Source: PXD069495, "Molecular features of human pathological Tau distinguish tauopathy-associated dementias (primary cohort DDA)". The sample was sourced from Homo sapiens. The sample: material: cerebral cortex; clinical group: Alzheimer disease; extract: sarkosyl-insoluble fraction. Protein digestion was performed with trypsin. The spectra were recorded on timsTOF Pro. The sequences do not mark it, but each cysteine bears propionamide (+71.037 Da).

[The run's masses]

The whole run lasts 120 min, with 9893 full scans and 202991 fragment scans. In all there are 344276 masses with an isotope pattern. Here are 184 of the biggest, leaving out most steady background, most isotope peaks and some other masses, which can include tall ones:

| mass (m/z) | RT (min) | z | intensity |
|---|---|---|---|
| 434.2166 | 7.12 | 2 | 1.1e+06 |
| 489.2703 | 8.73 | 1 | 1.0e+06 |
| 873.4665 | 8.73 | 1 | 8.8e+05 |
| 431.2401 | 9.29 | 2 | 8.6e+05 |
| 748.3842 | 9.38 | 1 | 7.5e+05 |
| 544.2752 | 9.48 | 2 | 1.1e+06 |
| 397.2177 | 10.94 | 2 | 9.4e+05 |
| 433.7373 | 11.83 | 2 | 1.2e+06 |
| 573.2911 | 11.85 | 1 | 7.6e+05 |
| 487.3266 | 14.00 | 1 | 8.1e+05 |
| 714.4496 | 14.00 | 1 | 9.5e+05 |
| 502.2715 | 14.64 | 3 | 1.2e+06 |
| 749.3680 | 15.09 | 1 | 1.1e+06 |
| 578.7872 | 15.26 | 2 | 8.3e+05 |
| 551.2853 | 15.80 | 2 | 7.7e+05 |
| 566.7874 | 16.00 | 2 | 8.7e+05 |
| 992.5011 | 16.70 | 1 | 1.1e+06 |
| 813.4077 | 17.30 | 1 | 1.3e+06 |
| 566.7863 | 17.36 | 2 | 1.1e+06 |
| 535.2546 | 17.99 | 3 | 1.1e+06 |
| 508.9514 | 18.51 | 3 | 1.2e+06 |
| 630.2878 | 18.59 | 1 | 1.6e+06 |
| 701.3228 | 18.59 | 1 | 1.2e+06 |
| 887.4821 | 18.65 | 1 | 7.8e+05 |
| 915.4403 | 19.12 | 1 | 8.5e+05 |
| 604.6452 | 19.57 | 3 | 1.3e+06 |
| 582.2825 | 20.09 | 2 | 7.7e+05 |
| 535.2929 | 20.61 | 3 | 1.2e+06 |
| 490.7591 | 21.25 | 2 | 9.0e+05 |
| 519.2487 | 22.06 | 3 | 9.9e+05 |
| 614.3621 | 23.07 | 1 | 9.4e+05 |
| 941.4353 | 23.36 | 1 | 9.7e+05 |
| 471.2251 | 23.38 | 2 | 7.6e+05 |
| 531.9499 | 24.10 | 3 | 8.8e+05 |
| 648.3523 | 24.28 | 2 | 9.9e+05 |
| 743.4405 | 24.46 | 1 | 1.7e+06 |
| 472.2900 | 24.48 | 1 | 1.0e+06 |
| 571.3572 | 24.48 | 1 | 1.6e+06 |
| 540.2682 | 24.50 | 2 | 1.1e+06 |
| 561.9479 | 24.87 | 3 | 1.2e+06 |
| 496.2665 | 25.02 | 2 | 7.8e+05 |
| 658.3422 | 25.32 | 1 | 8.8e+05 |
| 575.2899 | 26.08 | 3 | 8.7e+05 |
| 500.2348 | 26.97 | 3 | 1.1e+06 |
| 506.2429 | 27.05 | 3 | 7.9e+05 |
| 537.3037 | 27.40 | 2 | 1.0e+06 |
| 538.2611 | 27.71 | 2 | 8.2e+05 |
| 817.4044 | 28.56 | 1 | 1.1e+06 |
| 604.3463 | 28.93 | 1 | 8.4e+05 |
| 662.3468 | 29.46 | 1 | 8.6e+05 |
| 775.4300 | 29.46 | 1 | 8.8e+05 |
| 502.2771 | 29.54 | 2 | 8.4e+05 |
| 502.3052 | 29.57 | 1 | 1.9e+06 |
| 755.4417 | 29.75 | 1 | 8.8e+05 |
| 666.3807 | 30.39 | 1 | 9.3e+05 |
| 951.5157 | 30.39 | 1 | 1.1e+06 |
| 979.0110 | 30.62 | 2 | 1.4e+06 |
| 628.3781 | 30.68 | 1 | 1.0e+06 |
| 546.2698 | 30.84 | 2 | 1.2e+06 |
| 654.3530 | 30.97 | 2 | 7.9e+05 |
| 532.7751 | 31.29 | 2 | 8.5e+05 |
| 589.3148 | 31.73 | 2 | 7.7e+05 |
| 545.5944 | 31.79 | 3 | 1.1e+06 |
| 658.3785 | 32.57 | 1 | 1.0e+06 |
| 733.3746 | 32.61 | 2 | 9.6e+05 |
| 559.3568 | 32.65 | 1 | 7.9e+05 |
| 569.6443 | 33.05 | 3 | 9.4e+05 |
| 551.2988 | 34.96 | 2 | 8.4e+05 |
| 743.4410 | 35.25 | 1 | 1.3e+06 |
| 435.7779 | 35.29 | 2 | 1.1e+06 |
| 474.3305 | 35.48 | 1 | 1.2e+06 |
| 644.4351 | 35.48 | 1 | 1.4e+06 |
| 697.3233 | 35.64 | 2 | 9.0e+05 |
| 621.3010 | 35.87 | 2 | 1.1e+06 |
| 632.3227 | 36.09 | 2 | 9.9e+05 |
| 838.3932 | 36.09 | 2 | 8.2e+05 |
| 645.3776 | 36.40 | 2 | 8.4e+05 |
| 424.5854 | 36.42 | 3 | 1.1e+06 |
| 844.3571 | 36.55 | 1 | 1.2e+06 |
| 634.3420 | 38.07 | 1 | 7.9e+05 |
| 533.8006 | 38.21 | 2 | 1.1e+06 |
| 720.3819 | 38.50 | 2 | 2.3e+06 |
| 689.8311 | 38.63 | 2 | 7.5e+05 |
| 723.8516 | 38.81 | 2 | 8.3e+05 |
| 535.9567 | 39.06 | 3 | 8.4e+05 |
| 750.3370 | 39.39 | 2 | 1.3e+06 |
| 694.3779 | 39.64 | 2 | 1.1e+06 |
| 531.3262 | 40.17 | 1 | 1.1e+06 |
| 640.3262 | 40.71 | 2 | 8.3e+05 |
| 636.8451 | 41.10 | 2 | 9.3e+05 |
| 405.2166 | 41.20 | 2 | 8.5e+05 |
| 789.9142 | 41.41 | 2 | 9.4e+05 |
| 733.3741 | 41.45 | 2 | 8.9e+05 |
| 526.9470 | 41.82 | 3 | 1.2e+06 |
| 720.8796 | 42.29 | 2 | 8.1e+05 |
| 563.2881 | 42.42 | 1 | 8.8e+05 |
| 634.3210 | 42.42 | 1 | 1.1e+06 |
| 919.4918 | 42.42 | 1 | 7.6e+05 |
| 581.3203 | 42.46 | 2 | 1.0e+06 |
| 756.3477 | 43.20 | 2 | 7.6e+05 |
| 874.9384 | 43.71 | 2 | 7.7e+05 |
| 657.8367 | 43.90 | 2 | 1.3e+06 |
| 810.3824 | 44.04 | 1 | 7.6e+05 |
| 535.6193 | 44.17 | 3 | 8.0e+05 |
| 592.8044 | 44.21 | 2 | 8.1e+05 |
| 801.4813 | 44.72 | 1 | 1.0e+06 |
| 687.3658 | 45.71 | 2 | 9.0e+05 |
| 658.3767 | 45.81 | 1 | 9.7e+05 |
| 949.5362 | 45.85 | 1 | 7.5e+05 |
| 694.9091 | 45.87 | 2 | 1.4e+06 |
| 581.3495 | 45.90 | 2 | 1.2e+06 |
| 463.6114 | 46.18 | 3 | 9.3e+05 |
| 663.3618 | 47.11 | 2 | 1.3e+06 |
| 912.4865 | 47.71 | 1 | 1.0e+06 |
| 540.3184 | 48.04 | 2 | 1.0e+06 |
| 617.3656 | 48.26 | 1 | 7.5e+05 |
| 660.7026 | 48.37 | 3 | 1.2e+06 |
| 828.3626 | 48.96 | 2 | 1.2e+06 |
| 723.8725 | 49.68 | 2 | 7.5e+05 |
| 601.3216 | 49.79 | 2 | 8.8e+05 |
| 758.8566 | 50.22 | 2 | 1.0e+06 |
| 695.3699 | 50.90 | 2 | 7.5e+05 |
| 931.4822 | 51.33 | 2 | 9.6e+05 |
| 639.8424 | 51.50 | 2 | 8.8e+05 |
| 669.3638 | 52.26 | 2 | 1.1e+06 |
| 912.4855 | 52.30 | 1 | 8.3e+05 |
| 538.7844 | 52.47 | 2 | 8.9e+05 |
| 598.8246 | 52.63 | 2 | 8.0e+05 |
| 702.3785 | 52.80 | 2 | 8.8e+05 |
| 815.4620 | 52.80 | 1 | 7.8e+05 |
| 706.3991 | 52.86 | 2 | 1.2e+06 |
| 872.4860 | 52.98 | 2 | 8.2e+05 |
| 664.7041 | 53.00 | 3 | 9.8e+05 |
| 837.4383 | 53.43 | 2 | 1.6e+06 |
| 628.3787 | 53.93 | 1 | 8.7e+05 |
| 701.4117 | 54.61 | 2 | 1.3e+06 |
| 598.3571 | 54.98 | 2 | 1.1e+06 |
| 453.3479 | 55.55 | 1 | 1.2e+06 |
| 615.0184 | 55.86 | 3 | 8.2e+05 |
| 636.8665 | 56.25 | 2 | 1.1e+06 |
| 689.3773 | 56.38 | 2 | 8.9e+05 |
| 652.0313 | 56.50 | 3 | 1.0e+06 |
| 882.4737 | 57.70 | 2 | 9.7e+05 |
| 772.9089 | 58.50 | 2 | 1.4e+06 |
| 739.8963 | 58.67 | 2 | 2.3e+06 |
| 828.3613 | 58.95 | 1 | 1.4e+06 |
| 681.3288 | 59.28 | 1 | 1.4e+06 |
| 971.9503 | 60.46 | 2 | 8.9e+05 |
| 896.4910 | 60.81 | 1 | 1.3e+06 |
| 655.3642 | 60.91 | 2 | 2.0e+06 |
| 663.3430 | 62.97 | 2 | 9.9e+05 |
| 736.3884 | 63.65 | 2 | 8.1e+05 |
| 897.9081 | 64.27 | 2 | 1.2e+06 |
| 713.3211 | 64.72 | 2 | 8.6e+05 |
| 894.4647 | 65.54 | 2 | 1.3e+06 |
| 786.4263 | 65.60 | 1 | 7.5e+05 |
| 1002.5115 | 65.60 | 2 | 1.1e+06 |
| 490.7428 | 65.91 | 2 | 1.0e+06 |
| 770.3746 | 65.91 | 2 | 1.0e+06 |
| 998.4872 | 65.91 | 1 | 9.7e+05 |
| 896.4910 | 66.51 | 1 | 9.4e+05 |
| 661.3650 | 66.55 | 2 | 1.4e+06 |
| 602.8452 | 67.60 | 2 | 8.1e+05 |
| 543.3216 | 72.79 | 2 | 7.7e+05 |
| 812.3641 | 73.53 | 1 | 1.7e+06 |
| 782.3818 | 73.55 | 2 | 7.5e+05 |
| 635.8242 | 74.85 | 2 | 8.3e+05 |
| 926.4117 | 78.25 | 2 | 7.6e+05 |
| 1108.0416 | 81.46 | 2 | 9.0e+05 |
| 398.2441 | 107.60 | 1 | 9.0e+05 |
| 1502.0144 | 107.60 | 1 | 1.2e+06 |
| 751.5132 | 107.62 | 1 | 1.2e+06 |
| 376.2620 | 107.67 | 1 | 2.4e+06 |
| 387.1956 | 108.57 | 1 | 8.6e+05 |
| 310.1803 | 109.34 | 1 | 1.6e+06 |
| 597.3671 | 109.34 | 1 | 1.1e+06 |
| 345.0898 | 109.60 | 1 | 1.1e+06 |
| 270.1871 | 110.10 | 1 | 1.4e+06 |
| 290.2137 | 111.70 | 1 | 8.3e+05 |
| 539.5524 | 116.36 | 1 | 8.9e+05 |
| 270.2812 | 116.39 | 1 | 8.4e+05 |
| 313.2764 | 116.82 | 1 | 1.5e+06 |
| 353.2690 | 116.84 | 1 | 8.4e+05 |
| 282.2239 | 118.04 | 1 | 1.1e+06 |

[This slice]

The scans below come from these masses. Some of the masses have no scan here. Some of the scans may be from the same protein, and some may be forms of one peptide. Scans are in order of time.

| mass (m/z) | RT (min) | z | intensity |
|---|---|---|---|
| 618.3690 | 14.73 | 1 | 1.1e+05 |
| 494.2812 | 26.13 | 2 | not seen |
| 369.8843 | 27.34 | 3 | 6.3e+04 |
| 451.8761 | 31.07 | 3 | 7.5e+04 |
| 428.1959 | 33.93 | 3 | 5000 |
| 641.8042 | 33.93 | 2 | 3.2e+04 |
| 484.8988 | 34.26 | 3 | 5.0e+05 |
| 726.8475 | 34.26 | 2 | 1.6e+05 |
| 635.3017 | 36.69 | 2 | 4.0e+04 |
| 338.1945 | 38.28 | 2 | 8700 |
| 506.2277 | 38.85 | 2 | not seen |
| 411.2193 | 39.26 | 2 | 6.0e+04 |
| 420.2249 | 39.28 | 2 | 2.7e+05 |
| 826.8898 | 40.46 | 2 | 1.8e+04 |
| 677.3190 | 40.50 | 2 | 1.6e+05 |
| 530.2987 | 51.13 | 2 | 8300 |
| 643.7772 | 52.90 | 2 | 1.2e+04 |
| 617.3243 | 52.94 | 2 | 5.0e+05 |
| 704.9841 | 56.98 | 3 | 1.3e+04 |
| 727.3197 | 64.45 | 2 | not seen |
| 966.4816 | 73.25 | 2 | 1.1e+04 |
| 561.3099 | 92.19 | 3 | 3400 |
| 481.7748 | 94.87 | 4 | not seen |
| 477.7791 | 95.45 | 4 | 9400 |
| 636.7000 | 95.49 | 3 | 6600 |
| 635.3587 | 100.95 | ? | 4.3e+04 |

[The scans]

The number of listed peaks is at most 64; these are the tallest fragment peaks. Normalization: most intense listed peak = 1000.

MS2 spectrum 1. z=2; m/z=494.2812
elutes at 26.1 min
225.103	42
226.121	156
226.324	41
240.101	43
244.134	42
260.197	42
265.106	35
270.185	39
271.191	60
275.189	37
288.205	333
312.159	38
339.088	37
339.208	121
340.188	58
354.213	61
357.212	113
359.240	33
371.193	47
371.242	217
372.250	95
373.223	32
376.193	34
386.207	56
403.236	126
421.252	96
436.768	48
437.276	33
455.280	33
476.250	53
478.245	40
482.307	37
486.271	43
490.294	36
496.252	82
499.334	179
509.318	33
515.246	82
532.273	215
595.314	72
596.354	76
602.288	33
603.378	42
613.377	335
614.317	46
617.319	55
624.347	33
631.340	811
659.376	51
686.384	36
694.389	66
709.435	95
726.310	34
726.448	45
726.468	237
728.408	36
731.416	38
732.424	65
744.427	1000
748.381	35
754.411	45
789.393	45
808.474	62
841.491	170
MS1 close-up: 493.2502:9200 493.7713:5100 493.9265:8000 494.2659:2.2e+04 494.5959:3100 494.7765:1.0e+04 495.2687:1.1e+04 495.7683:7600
Interpretation: DKLVEDLR
Assignment confidence: 99%
Explained peaks: 744.427 -> y6 | 631.340 -> y5 | 288.205 -> y2 | 532.273 -> y4 | 226.121 -> b2-18 | 403.236 -> y3 | 339.208 -> b3-18 | 357.212 -> b3 | 515.246 -> y4-17 | 340.188 -> b3-17 | 386.207 -> y3-17 | 436.768 -> y7^2 | 614.317 -> y5-17 | 244.134 -> b2

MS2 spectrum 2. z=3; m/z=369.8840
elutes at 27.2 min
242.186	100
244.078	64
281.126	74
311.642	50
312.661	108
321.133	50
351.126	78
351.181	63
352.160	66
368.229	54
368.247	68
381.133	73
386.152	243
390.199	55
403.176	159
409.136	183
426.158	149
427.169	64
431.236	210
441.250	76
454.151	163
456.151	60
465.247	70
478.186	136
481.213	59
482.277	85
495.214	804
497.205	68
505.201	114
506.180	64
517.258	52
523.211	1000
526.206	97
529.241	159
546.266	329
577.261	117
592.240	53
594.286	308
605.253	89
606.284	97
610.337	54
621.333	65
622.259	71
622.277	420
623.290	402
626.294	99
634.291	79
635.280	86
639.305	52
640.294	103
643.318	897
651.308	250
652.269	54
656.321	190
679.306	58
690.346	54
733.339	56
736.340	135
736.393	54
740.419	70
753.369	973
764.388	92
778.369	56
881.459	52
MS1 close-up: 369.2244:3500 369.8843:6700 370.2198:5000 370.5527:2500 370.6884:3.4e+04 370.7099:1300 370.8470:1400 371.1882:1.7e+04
Interpretation: IIKPCNHVL
Assignment confidence: 99%
Explained peaks: 753.369 -> y6 | 656.321 -> y5 | 736.340 -> y6-17 | 482.277 -> y4 | 465.247 -> y4-17 | 740.419 -> b6 | 368.229 -> y3 | 639.305 -> y5-17 | 881.459 -> y7

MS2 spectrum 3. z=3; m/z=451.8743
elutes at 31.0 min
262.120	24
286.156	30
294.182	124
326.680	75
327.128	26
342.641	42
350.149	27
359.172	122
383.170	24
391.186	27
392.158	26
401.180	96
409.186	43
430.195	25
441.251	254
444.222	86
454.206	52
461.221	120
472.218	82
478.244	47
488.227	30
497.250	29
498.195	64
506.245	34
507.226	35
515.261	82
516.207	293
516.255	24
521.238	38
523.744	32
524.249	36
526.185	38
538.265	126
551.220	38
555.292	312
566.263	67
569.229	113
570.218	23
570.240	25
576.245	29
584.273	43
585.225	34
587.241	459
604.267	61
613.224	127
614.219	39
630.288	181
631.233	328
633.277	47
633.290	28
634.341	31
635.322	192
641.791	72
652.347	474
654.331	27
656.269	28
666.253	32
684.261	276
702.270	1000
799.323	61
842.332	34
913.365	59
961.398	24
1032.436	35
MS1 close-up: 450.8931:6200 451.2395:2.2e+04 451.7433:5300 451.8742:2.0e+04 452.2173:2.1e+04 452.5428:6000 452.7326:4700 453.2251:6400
Interpretation: ADREDDPNFFK
Assignment confidence: 99%
Explained peaks: 702.270 -> b6 | 652.347 -> y5 | 587.241 -> b5 | 555.292 -> y4 | 516.207 -> internal DRED | 684.261 -> b6-18 | 441.251 -> y3 | 635.322 -> y5-17 | 538.265 -> y4-17 | 294.182 -> y2 | 359.172 -> internal PNF | 569.229 -> b5-18 | 401.180 -> internal DRE | 444.222 -> a4 | 472.218 -> b4 | 326.680 -> y5^2 | 641.791 -> y10^2 | 799.323 -> b7 | 913.365 -> b8 | 454.206 -> b4-18 | 633.277 -> y10-17^2 | 584.273 -> y9^2 | 409.186 -> internal NFF | 506.245 -> internal PNFF | 327.128 -> internal DPN | 383.170 -> internal DRE-18 | 262.120 -> internal NF | 570.218 -> b5-17

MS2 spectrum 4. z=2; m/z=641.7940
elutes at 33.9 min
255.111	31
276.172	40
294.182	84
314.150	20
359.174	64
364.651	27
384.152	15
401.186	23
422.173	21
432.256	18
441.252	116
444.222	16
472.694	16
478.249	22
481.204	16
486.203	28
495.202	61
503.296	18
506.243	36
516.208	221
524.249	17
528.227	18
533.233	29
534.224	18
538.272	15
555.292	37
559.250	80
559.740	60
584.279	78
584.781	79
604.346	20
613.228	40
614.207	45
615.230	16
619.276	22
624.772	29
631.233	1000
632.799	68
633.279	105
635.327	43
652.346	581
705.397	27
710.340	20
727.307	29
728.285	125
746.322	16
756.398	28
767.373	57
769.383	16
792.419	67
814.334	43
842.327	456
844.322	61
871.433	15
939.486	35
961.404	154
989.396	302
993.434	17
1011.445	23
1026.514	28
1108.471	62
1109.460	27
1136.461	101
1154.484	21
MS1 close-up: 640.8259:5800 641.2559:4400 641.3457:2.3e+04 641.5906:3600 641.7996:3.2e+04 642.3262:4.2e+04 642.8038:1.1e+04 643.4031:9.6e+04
Against scan 3, this peptide measures about 71.03 Da lighter. Shared peaks include that scan's y2, y3, y4, y5 and y9^2. Moved by the same mass: scan 3's b4 to 401.186 (b3 here), b5 to 516.208 (b4 here), b6 to 631.233 (b5 here), b7 to 728.285 (b6 here), b8 to 842.327 (b7 here).
Interpretation: DREDDPNFFK
Assignment confidence: 99%
Explained peaks: 631.233 -> b5 | 652.346 -> y5 | 842.327 -> b7 | 989.396 -> b8 | 516.208 -> b4 | 961.404 -> a8 | 728.285 -> b6 | 441.252 -> y3 | 633.279 -> parent-17^2 | 1136.461 -> b9 | 294.182 -> y2 | 584.781 -> y9^2+i | 584.279 -> y9^2 | 359.174 -> internal PNF | 1108.471 -> a9 | 495.202 -> b8^2 | 559.740 -> b9-18^2 | 767.373 -> y6 | 614.207 -> b5-17 | 814.334 -> a7 | 635.327 -> y5-17 | 613.228 -> b5-18 | 276.172 -> y2-18 | 555.292 -> y4 | 506.243 -> internal PNFF | 255.111 -> b2-17 | 486.203 -> b8-18^2 | 364.651 -> b6^2 | 1011.445 -> y8 | 401.186 -> b3 | 993.434 -> y8-18 | 384.152 -> b3-17 | 538.272 -> y4-17

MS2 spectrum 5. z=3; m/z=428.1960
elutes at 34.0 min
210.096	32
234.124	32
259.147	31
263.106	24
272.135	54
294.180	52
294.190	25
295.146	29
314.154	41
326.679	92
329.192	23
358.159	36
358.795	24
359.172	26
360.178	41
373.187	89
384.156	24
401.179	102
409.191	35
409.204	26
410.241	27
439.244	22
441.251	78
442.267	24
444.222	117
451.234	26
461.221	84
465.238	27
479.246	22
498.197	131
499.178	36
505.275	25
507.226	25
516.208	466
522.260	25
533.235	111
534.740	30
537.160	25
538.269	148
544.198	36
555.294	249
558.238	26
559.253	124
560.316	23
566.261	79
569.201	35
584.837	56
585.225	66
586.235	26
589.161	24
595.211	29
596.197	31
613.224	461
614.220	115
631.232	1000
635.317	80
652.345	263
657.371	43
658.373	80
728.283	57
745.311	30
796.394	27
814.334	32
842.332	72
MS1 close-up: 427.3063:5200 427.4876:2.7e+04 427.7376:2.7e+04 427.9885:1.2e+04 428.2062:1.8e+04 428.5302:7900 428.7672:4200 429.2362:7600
Same neutral mass as scan 4, in a different charge state and at about the same time. Shared peaks include scan 4's b4, b5, b6, b7, y2, y3, y4 and y5.
Interpretation: DREDDPNFFK
Assignment confidence: 99%
Explained peaks: 631.232 -> b5 | 516.208 -> b4 | 613.224 -> b5-18 | 652.345 -> y5 | 555.294 -> y4 | 538.269 -> y4-17 | 498.197 -> b4-18 | 401.179 -> b3 | 326.679 -> y5^2 | 373.187 -> a3 | 635.317 -> y5-17 | 441.251 -> y3 | 842.332 -> b7 | 728.283 -> b6 | 272.135 -> b2 | 294.180 -> y2 | 499.178 -> b4-17 | 409.191 -> internal NFF | 814.334 -> a7 | 295.146 -> internal FF | 359.172 -> internal PNF | 384.156 -> b3-17

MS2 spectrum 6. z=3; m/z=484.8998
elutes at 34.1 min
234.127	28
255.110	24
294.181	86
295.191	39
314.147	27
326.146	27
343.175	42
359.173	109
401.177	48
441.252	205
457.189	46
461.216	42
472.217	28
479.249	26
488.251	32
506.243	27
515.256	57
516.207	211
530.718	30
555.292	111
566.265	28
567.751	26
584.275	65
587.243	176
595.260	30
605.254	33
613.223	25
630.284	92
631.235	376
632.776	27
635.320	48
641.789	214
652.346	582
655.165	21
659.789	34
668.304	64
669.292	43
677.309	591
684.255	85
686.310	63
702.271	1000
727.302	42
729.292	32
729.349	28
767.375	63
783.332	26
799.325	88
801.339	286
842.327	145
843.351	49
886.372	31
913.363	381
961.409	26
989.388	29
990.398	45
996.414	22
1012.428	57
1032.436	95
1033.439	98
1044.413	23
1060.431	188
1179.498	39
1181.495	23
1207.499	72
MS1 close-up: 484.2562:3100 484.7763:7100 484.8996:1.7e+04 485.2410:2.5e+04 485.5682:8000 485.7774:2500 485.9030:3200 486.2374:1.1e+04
Relative to scan 3, the neutral mass is about 99.08 Da heavier. The peaks in common include scan 3's y2, y3, y4, y5, y9^2 and y10^2. Moved by the same mass: scan 3's b5 to 686.310 (b6 here), b6 to 801.339 (b7 here), b8 to 1012.428 (b9 here).
Interpretation: VADREDDPNFFK
Assignment confidence: 99%
Explained peaks: 677.309 -> y11^2 | 652.346 -> y5 | 801.339 -> b7 | 641.789 -> y10^2 | 516.207 -> internal DRED | 441.252 -> y3 | 555.292 -> y4 | 359.173 -> internal PNF | 294.181 -> y2 | 584.275 -> y9^2 | 668.304 -> b6-18 | 686.310 -> b6 | 767.375 -> y6 | 1012.428 -> b9 | 635.320 -> y5-17 | 401.177 -> b7^2 | 669.292 -> b6-17 | 343.175 -> internal ADR | 472.217 -> internal ADRE | 506.243 -> internal PNFF | 783.332 -> b7-18

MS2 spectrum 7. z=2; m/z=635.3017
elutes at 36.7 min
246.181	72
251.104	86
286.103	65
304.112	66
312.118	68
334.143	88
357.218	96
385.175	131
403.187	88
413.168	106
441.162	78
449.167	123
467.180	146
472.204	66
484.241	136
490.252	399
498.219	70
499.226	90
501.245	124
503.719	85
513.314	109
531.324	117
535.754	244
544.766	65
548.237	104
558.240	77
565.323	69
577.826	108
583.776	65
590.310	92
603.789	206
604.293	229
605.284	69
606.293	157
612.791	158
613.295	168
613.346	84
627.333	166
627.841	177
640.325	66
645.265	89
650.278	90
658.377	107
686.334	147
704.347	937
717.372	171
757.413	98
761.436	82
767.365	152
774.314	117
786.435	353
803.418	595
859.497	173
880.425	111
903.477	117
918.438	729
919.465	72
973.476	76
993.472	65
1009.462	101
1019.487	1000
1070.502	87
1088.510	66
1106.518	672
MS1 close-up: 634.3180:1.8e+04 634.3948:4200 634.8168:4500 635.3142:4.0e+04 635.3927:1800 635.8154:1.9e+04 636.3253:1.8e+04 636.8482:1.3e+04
Interpretation: YSTDVS(fo)VDEVK
Assignment confidence: 90%
Explained peaks: 1019.487 -> y9 | 704.347 -> y6 | 918.438 -> y8 | 1106.518 -> y10 | 803.418 -> y7 | 490.252 -> y4 | 686.334 -> y6-18 | 467.180 -> b4 | 501.245 -> y9-18^2 | 449.167 -> b4-18 | 548.237 -> b5-18 | 357.218 -> y3-18 | 334.143 -> b3-18 | 251.104 -> b2 | 246.181 -> y2 | 1088.510 -> y10-18 | 304.112 -> internal STD | 544.766 -> y10-18^2 | 286.103 -> internal STD-18

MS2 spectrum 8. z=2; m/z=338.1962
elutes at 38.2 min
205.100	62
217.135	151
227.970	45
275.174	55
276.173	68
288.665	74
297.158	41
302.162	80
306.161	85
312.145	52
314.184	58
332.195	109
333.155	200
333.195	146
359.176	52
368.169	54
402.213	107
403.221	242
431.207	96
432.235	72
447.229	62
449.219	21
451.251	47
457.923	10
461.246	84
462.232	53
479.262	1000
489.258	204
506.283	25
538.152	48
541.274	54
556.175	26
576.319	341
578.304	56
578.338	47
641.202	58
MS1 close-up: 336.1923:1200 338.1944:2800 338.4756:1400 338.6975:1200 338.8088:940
Interpretation: VPFGGAK
Assignment confidence: 95%
Explained peaks: 479.262 -> y5 | 576.319 -> y6 | 332.195 -> y4 | 288.665 -> y6^2 | 205.100 -> internal FG | 314.184 -> y4-18 | 275.174 -> y3 | 462.232 -> y5-17 | 359.176 -> internal PFGG

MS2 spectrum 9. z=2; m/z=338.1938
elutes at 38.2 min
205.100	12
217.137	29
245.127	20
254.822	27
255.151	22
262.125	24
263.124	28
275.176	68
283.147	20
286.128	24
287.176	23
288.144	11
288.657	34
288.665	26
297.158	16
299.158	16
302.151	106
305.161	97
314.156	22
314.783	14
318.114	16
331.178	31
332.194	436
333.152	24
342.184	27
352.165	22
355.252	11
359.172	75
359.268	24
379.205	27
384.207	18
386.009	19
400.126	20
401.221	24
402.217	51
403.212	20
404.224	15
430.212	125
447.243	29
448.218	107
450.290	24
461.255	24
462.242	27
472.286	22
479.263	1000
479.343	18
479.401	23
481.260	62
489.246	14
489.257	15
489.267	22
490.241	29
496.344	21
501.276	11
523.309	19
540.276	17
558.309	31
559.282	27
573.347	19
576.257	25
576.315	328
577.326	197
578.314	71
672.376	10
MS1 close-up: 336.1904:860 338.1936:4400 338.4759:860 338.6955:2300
The same precursor as scan 8 and at about the same time. The peaks in common include that scan's y3, y4, y5, y6 and y6^2.
Interpretation: VPFGGAK
Assignment confidence: 90%
Explained peaks: 479.263 -> y5 | 332.194 -> y4 | 576.315 -> y6 | 430.212 -> internal PFGGA | 302.151 -> internal PFG | 359.172 -> internal PFGG | 275.176 -> y3 | 288.657 -> y6^2 | 462.242 -> y5-17 | 559.282 -> y6-17 | 401.221 -> b4 | 245.127 -> internal PF | 205.100 -> internal FG

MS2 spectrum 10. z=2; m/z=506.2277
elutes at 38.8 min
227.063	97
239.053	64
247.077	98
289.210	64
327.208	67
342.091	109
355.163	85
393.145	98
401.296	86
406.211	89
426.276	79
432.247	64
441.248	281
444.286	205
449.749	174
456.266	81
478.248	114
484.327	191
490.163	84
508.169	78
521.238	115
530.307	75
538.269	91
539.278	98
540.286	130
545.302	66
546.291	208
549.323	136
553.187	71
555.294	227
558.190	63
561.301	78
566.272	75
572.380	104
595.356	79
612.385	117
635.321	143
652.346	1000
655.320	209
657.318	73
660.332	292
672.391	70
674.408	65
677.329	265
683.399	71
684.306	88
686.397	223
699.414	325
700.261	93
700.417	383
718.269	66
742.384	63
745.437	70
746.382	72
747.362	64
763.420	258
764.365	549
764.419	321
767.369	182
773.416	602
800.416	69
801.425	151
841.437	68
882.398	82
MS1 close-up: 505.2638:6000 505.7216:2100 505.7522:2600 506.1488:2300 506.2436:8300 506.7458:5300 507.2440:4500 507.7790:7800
Against scan 5, this peptide measures about 271.13 Da lighter. The peaks in common include that scan's y3, y4 and y5.
Interpretation: EDDPNFFK
Assignment confidence: 99%
Explained peaks: 652.346 -> y5 | 441.248 -> y3 | 555.294 -> y4 | 767.369 -> y6 | 635.321 -> y5-17 | 342.091 -> b3-18 | 227.063 -> b2-18 | 700.261 -> b6-18 | 538.269 -> y4-17 | 882.398 -> y7 | 553.187 -> b5-18 | 718.269 -> b6

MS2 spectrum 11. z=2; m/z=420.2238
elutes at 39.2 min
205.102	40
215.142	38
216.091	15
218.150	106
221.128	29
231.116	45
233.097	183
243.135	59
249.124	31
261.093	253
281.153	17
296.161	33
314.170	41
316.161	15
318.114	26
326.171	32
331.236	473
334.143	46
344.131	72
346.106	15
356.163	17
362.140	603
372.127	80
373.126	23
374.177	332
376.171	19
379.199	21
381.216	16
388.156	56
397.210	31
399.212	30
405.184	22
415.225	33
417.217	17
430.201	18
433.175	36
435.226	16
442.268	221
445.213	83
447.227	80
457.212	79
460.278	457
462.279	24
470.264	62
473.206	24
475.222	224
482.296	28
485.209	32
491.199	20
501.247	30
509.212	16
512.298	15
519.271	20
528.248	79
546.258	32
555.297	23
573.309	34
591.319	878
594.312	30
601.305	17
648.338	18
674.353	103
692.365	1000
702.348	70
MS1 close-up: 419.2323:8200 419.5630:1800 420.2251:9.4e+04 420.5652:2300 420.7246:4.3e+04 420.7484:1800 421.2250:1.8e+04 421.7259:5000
Interpretation: FTMELAK
Assignment confidence: 99%
Explained peaks: 692.365 -> y6 | 591.319 -> y5 | 362.140 -> internal TME | 331.236 -> y3 | 460.278 -> y4 | 374.177 -> internal MEL | 261.093 -> internal ME | 475.222 -> internal TMEL | 442.268 -> y4-18 | 233.097 -> internal TM | 218.150 -> y2 | 674.353 -> y6-18 | 445.213 -> internal MELA | 344.131 -> internal TME-18 | 243.135 -> internal EL | 231.116 -> b2-18 | 314.170 -> internal ELA | 205.102 -> internal TM-28 | 215.142 -> internal EL-28 | 573.309 -> y5-18 | 296.161 -> y5^2 | 249.124 -> b2 | 221.128 -> a2 | 491.199 -> b4-18 | 356.163 -> internal MEL-18 | 509.212 -> b4

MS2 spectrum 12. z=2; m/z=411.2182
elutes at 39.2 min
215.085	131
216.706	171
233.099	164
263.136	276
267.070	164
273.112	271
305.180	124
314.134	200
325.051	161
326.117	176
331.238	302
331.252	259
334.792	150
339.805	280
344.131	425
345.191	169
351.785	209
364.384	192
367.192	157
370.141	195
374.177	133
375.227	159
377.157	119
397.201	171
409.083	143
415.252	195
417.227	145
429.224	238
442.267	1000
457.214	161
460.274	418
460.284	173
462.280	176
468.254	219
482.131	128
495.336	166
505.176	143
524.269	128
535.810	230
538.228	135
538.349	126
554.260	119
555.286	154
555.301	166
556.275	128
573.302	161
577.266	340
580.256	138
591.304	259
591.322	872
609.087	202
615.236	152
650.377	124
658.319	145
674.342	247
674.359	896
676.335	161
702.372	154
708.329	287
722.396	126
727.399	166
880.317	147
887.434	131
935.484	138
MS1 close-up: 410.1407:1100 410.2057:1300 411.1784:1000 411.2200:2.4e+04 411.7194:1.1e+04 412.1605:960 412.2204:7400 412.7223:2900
Interpretation: no confident match

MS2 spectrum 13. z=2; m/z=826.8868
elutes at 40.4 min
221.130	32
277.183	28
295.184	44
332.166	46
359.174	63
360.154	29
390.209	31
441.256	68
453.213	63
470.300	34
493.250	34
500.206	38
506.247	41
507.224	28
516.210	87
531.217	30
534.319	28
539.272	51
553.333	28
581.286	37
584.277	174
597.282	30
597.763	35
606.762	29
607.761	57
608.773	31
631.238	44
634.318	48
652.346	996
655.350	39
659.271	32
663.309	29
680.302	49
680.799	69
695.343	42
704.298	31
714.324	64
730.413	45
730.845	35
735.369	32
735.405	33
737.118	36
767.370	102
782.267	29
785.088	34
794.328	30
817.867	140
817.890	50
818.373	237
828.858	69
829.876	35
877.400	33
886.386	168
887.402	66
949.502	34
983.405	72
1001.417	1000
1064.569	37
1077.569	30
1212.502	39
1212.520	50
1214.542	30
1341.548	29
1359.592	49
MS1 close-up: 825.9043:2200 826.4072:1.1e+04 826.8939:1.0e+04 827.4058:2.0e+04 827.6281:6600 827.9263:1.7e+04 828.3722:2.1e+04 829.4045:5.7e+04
Against scan 6, the neutral mass is about 200.08 Da heavier. The peaks in common include that scan's y3, y5, y6 and y9^2. Shifted by that mass: that scan's b6 to 886.386 (b8 here), b7 to 1001.417 (b9 here), b9 to 1212.520 (b11 here).
Interpretation: EAVADREDDPNFFK
Assignment confidence: 50%
Explained peaks: 1001.417 -> b9 | 652.346 -> y5 | 818.373 -> parent-17^2 | 584.277 -> y9^2 | 886.386 -> b8 | 817.867 -> parent-18^2 | 767.370 -> y6 | 516.210 -> internal DRED | 983.405 -> b9-18 | 680.799 -> b12^2+i | 441.256 -> y3 | 359.174 -> internal PNF | 1212.520 -> b11 | 680.302 -> b12^2 | 1359.592 -> b12 | 597.763 -> b11-18^2 | 606.762 -> b11^2 | 1341.548 -> b12-18

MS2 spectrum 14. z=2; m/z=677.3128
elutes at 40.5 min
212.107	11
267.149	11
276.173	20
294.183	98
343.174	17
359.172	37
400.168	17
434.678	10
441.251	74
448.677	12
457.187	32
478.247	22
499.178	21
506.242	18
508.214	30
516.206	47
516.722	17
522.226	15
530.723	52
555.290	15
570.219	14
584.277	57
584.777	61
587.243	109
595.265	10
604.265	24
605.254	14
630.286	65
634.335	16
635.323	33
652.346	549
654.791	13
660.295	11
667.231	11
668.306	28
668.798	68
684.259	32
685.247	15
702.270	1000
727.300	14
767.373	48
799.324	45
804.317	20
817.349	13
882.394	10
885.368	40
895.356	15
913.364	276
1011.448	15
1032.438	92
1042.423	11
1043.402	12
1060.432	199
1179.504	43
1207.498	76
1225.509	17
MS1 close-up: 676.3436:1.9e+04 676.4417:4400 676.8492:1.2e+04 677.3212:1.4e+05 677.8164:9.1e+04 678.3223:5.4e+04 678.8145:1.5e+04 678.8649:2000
The same neutral mass as scan 3, at another charge, but 9 min later. The peaks in common include scan 3's b6, b7, b8, y2, y3, y4, y5 and y9^2.
Interpretation: ADREDDPNFFK
Assignment confidence: 99%
Explained peaks: 702.270 -> b6 | 652.346 -> y5 | 913.364 -> b8 | 1060.432 -> b9 | 587.243 -> b5 | 294.183 -> y2 | 1032.438 -> a9 | 1207.498 -> b10 | 441.251 -> y3 | 668.798 -> parent-17^2 | 584.777 -> y9^2+i | 584.277 -> y9^2 | 530.723 -> b9^2 | 767.373 -> y6 | 516.206 -> internal DRED | 799.324 -> b7 | 1179.504 -> a10 | 885.368 -> a8 | 359.172 -> internal PNF | 635.323 -> y5-17 | 457.187 -> b8^2 | 684.259 -> b6-18 | 668.306 -> parent-18^2 | 604.265 -> b10^2 | 276.173 -> y2-18 | 506.242 -> internal PNFF | 400.168 -> b7^2 | 343.174 -> b3 | 1011.448 -> y8 | 685.247 -> b6-17 | 895.356 -> b8-18 | 555.290 -> y4 | 570.219 -> b5-17 | 1043.402 -> b9-17 | 448.677 -> b8-17^2 | 1042.423 -> b9-18 | 882.394 -> y7

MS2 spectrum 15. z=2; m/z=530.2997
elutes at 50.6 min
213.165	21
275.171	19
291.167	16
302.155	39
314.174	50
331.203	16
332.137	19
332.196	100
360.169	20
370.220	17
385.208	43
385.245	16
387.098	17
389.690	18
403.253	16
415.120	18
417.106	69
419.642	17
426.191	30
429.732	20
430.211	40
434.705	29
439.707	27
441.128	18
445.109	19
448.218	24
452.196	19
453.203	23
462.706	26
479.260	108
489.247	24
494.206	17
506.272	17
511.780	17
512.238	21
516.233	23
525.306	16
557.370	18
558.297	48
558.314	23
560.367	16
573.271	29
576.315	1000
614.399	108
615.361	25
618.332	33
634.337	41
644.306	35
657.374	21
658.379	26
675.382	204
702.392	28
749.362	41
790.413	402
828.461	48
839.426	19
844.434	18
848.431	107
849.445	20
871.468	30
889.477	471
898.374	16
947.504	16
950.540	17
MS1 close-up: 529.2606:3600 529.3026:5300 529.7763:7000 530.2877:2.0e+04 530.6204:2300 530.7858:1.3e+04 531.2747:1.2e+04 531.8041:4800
Compared with scan 8, the neutral mass is about 384.21 Da heavier. Recurring here: scan 8's y3, y4, y5 and y6.
Interpretation: AVVDVPFGGAK
Assignment confidence: 99%
Explained peaks: 576.315 -> y6 | 889.477 -> y9 | 790.413 -> y8 | 675.382 -> y7 | 479.260 -> y5 | 332.196 -> y4 | 385.208 -> b4 | 430.211 -> internal PFGGA | 871.468 -> y9-18 | 275.171 -> y3

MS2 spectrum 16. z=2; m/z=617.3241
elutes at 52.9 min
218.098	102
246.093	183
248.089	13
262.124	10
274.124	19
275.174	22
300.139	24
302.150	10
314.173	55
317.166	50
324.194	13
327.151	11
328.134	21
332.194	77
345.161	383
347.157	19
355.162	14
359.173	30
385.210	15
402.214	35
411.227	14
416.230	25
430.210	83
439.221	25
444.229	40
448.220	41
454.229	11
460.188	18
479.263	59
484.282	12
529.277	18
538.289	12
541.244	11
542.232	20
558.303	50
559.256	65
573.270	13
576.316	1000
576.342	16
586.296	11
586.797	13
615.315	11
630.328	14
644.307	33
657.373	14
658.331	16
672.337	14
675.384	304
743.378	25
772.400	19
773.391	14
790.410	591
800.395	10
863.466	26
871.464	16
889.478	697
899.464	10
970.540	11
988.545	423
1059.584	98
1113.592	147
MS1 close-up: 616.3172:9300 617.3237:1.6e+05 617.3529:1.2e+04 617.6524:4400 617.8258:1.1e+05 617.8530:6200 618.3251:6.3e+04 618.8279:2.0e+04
Compared with scan 15, this peptide measures about 174.05 Da heavier. Shared peaks include that scan's y3, y4, y5, y6, y7, y8 and y9. Shifted by that mass: that scan's b4 to 559.256 (b5 here).
Interpretation: CAVVDVPFGGAK
Assignment confidence: 99%
Explained peaks: 576.316 -> y6 | 889.478 -> y9 | 790.410 -> y8 | 988.545 -> y10 | 345.161 -> b3 | 675.384 -> y7 | 246.093 -> b2 | 218.098 -> a2 | 1059.584 -> y11 | 430.210 -> internal PFGGA | 332.194 -> y4 | 559.256 -> b5 | 479.263 -> y5 | 314.173 -> internal VVD | 317.166 -> a3 | 444.229 -> b4 | 359.173 -> internal PFGG | 416.230 -> a4 | 275.174 -> y3 | 772.400 -> y8-18 | 871.464 -> y9-18 | 658.331 -> b6 | 385.210 -> internal AVVD | 773.391 -> y8-17 | 630.328 -> a6 | 411.227 -> internal VDVP | 970.540 -> y10-18 | 541.244 -> b5-18 | 327.151 -> b3-18 | 302.150 -> internal PFG

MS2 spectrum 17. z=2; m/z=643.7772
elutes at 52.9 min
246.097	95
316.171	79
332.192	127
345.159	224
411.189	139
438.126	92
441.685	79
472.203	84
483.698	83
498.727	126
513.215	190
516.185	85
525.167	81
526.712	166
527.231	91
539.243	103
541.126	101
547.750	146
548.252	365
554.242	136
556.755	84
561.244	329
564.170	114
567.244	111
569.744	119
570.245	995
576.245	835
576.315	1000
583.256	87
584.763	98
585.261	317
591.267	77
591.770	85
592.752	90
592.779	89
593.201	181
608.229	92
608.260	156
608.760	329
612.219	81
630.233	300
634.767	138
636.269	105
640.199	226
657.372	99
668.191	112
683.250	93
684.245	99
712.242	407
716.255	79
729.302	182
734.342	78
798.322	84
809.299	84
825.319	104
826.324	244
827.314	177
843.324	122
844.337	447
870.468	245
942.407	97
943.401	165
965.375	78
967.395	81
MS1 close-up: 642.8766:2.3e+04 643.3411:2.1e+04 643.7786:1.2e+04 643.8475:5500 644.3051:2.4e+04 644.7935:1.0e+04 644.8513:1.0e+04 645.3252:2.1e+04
Interpretation: CAVVDVPFGGAK + an iron(III) ion in place of three protons (+52.911 Da) (site open)
Assignment confidence: 40%
Explained peaks: 576.315 -> y6 | 345.159 -> b3 | 547.750 -> y11-18^2 | 634.767 -> parent-18^2 | 332.192 -> y4 | 843.324 -> y8 | 825.319 -> y8-18 | 942.407 -> y9 | 556.755 -> y11^2

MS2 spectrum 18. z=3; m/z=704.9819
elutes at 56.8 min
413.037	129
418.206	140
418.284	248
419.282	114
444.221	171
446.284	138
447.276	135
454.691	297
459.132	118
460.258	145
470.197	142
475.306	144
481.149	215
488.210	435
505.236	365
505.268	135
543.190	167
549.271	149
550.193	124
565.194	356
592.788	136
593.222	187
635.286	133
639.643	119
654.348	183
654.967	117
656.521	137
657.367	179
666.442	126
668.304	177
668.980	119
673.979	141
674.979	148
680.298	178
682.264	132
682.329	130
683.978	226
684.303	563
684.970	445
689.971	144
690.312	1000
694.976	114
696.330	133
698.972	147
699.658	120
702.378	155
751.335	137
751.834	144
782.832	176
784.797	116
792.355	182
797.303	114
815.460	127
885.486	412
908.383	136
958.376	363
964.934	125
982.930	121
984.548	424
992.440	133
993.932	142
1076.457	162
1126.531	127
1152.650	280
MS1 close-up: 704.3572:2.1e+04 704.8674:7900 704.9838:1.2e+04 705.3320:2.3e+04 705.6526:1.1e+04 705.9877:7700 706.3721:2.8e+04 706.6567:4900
Interpretation: KGFIGPGIDVPAPDM(ox)STGER with an iron(III) ion in place of three protons (+52.911 Da); the site is not settled
Assignment confidence: 25%
Could also be: KGFIGPGIDVPAP(ox)DMSTGER with an iron(III) ion in place of three protons (+52.911 Da); the site is not settled - 15%
Explained peaks (best match): 984.548 -> b10 | 885.486 -> b9 | 565.194 -> y10^2 | 1152.650 -> b12 | 418.284 -> a4 | 481.149 -> y8^2 | 657.367 -> b7 | 782.832 -> b15^2 | 444.221 -> y4-18 | 549.271 -> y5 | 698.972 -> parent-18^3 | 446.284 -> b4 | 413.037 -> internal PD(fe)M(ox) | 797.303 -> y15-17^2

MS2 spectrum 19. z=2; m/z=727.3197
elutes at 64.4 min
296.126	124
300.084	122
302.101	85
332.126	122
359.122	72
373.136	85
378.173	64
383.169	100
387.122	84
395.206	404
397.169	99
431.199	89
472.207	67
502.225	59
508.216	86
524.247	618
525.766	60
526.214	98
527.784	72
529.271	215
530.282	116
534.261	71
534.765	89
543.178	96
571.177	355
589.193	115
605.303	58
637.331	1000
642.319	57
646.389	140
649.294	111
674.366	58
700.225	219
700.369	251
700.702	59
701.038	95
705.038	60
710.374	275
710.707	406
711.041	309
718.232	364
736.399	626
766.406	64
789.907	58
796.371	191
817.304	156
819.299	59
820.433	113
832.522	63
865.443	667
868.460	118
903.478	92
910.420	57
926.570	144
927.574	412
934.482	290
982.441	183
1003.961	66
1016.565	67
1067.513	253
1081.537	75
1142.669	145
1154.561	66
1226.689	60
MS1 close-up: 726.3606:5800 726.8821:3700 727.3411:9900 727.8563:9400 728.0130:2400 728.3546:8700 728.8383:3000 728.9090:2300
Interpretation: (fo)-DDGSWEVIEGYR
Assignment confidence: 20%
Could also be: DDGS(fo)WEVIEGYR - 15%
Explained peaks (best match): 637.331 -> y5 | 865.443 -> y7 | 736.399 -> y6 | 524.247 -> y4 | 395.206 -> y3 | 718.232 -> b6 | 571.177 -> b5-18 | 700.225 -> b6-18 | 817.304 -> b7 | 589.193 -> b5

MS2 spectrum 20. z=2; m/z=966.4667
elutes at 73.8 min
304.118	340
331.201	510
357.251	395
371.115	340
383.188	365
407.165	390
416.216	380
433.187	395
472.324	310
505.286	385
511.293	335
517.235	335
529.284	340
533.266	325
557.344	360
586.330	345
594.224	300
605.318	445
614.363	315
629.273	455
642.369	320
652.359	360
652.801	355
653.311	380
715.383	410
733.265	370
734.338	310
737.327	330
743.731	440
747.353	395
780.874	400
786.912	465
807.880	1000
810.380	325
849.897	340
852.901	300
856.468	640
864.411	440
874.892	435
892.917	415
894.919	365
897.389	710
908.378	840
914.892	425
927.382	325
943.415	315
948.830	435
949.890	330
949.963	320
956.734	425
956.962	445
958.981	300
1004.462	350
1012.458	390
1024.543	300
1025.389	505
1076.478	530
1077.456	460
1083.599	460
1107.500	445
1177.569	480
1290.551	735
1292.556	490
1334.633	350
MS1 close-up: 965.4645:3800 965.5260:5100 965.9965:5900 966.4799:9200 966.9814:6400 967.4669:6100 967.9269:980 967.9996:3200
Interpretation: GFIGPGIDVPAPDM(ox)STGER
Assignment confidence: 35%
Explained peaks: 807.880 -> y16^2 | 908.378 -> y8 | 1290.551 -> y12 | 856.468 -> b9 | 1076.478 -> y10 | 864.411 -> y17^2 | 529.284 -> b6 | 642.369 -> b7 | 1024.543 -> b11

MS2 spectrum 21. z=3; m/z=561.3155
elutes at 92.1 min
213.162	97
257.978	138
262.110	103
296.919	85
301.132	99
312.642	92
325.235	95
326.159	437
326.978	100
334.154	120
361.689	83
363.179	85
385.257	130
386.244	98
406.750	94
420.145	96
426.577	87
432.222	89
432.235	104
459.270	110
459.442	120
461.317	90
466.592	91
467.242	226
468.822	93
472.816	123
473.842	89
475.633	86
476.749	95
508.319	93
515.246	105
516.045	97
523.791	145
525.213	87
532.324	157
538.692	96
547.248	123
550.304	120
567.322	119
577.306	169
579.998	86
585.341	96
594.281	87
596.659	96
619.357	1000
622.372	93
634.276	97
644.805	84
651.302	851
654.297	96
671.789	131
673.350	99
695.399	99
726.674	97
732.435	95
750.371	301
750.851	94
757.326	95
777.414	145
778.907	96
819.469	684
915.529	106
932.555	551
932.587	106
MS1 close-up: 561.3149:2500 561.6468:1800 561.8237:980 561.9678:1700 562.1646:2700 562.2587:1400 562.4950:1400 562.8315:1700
Interpretation: KPCNHVLSLSFPIR
Assignment confidence: 99%
Explained peaks: 619.357 -> y5 | 651.302 -> b5 | 819.469 -> y7 | 932.555 -> y8 | 326.159 -> b5^2 | 750.371 -> b6 | 467.242 -> b8-17^2 | 532.324 -> y4 | 777.414 -> y13^2 | 385.257 -> y3 | 915.529 -> y8-17 | 432.235 -> b7^2 | 634.276 -> b5-17 | 732.435 -> y6

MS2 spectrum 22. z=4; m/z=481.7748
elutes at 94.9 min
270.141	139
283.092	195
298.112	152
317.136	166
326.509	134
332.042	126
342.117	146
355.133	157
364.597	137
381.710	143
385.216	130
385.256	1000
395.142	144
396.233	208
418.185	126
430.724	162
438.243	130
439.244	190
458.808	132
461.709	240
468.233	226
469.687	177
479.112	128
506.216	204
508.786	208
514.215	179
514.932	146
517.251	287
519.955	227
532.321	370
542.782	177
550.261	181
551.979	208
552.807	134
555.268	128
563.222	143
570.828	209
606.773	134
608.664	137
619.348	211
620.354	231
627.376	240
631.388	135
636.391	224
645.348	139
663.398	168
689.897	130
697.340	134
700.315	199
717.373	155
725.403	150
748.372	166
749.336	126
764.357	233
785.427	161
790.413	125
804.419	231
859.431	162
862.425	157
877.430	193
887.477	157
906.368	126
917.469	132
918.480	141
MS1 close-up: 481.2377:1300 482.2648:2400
Interpretation: IIKP(ox)CNHVLSLSFPIR
Assignment confidence: 30%
Could also be: IIKPCNH(ox)VLSLSFPIR - 5%
Explained peaks (best match): 385.256 -> y3 | 532.321 -> y4 | 619.348 -> y5 | 785.427 -> y13^2

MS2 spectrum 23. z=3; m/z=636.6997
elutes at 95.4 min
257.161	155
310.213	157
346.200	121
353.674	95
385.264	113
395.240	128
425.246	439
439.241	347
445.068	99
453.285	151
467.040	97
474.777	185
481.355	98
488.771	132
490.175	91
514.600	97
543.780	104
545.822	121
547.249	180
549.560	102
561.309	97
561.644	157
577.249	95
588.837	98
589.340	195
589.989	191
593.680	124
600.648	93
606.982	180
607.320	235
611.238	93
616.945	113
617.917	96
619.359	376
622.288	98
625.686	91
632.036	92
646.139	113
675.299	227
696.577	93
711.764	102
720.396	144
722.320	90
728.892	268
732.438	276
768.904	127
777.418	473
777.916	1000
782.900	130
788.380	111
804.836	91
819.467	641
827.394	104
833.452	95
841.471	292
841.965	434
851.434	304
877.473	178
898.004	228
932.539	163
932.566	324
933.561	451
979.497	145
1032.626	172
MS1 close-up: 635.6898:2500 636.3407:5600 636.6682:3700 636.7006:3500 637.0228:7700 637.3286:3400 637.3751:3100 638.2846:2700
Against scan 21, this peptide measures about 226.15 Da heavier. The peaks in common include scan 21's y5, y6, y7, y8 and y13^2. Moved by the same mass, divided by the ion's charge: that scan's b5 to 877.473 (b7 here), b5^2 to 439.241 (b7^2 here).
Interpretation: IIKPCNHVLSLSFPIR
Assignment confidence: 99%
Explained peaks: 819.467 -> y7 | 777.418 -> y13^2 | 841.965 -> y14^2+i | 619.359 -> y5 | 439.241 -> b7^2 | 932.566 -> y8 | 841.471 -> y14^2 | 732.438 -> y6 | 728.892 -> y12^2 | 898.004 -> y15^2 | 877.473 -> b7 | 561.644 -> y14^3+i | 488.771 -> b8^2 | 768.904 -> y13-17^2 | 588.837 -> b10^2 | 561.309 -> y14^3

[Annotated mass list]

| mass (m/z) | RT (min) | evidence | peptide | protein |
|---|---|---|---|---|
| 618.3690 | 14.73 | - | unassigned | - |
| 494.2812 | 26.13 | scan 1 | DKLVEDLR | GLUD1 |
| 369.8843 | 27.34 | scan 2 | IIKPCNHVL | GLUD1 (or a close relative) |
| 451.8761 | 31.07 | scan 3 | ADREDDPNFFK | GLUD1 (or a close relative) |
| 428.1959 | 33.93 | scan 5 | DREDDPNFFK | GLUD1 (or a close relative) |
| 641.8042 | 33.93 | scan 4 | DREDDPNFFK | GLUD1 (or a close relative) |
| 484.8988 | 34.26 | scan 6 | VADREDDPNFFK | GLUD1 (or a close relative) |
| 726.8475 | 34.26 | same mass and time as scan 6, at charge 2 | VADREDDPNFFK | GLUD1 (or a close relative) |
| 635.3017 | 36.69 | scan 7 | YSTDVS(fo)VDEVK | GLUD1 (or a close relative) |
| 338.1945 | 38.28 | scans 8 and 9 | VPFGGAK | GLUD1 (or a close relative) |
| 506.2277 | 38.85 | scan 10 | EDDPNFFK | GLUD1 (or a close relative) |
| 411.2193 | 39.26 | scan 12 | unassigned | - |
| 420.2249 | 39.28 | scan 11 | FTMELAK | GLUD1 (or a close relative) |
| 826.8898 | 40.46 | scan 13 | EAVADREDDPNFFK (uncertain) | GLUD1, if the peptide is right |
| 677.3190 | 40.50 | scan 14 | ADREDDPNFFK | GLUD1 (or a close relative) |
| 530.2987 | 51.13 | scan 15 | AVVDVPFGGAK | GLUD1 (or a close relative) |
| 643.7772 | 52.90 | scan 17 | CAVVDVPFGGAK with an iron(III) ion in place of three protons (+52.911 Da) (unlocalised) (only a guess) | GLUD1 (or a close relative), if the peptide is right |
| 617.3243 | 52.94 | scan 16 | CAVVDVPFGGAK | GLUD1 (or a close relative) |
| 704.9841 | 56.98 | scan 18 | KGFIGPGIDVPAPDM(ox)STGER + an iron(III) ion in place of three protons (+52.911 Da) (site open) (only a guess) | GLUD1, if the peptide is right |
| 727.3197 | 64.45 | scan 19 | (fo)-DDGSWEVIEGYR (only a guess) | GLUD1 (or a close relative), if the peptide is right |
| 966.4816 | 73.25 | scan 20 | GFIGPGIDVPAPDM(ox)STGER (only a guess) | GLUD1, if the peptide is right |
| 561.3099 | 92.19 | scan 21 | KPCNHVLSLSFPIR | GLUD1 (or a close relative) |
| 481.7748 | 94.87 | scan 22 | IIKP(ox)CNHVLSLSFPIR (only a guess) | GLUD1 (or a close relative), if the peptide is right |
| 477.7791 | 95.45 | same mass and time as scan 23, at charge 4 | IIKPCNHVLSLSFPIR | GLUD1 (or a close relative) |
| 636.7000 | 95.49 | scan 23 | IIKPCNHVLSLSFPIR | GLUD1 (or a close relative) |
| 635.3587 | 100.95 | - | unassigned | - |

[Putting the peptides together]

- Scans 1, 2, 3, 4, 5, 6, 7, 8, 9, 10, 11, 14, 15, 16, 21 and 23: 13 peptides of Glutamate dehydrogenase 1, mitochondrial (GLUD1, P00367). These scans cover residues 57-68, 83-90, 108-123, 152-162, 172-183 and 205-211 of its 558 residues. 12 of the peptides could also come from a close relative. Scans 13, 17, 18, 19, 20 and 22 may belong here too.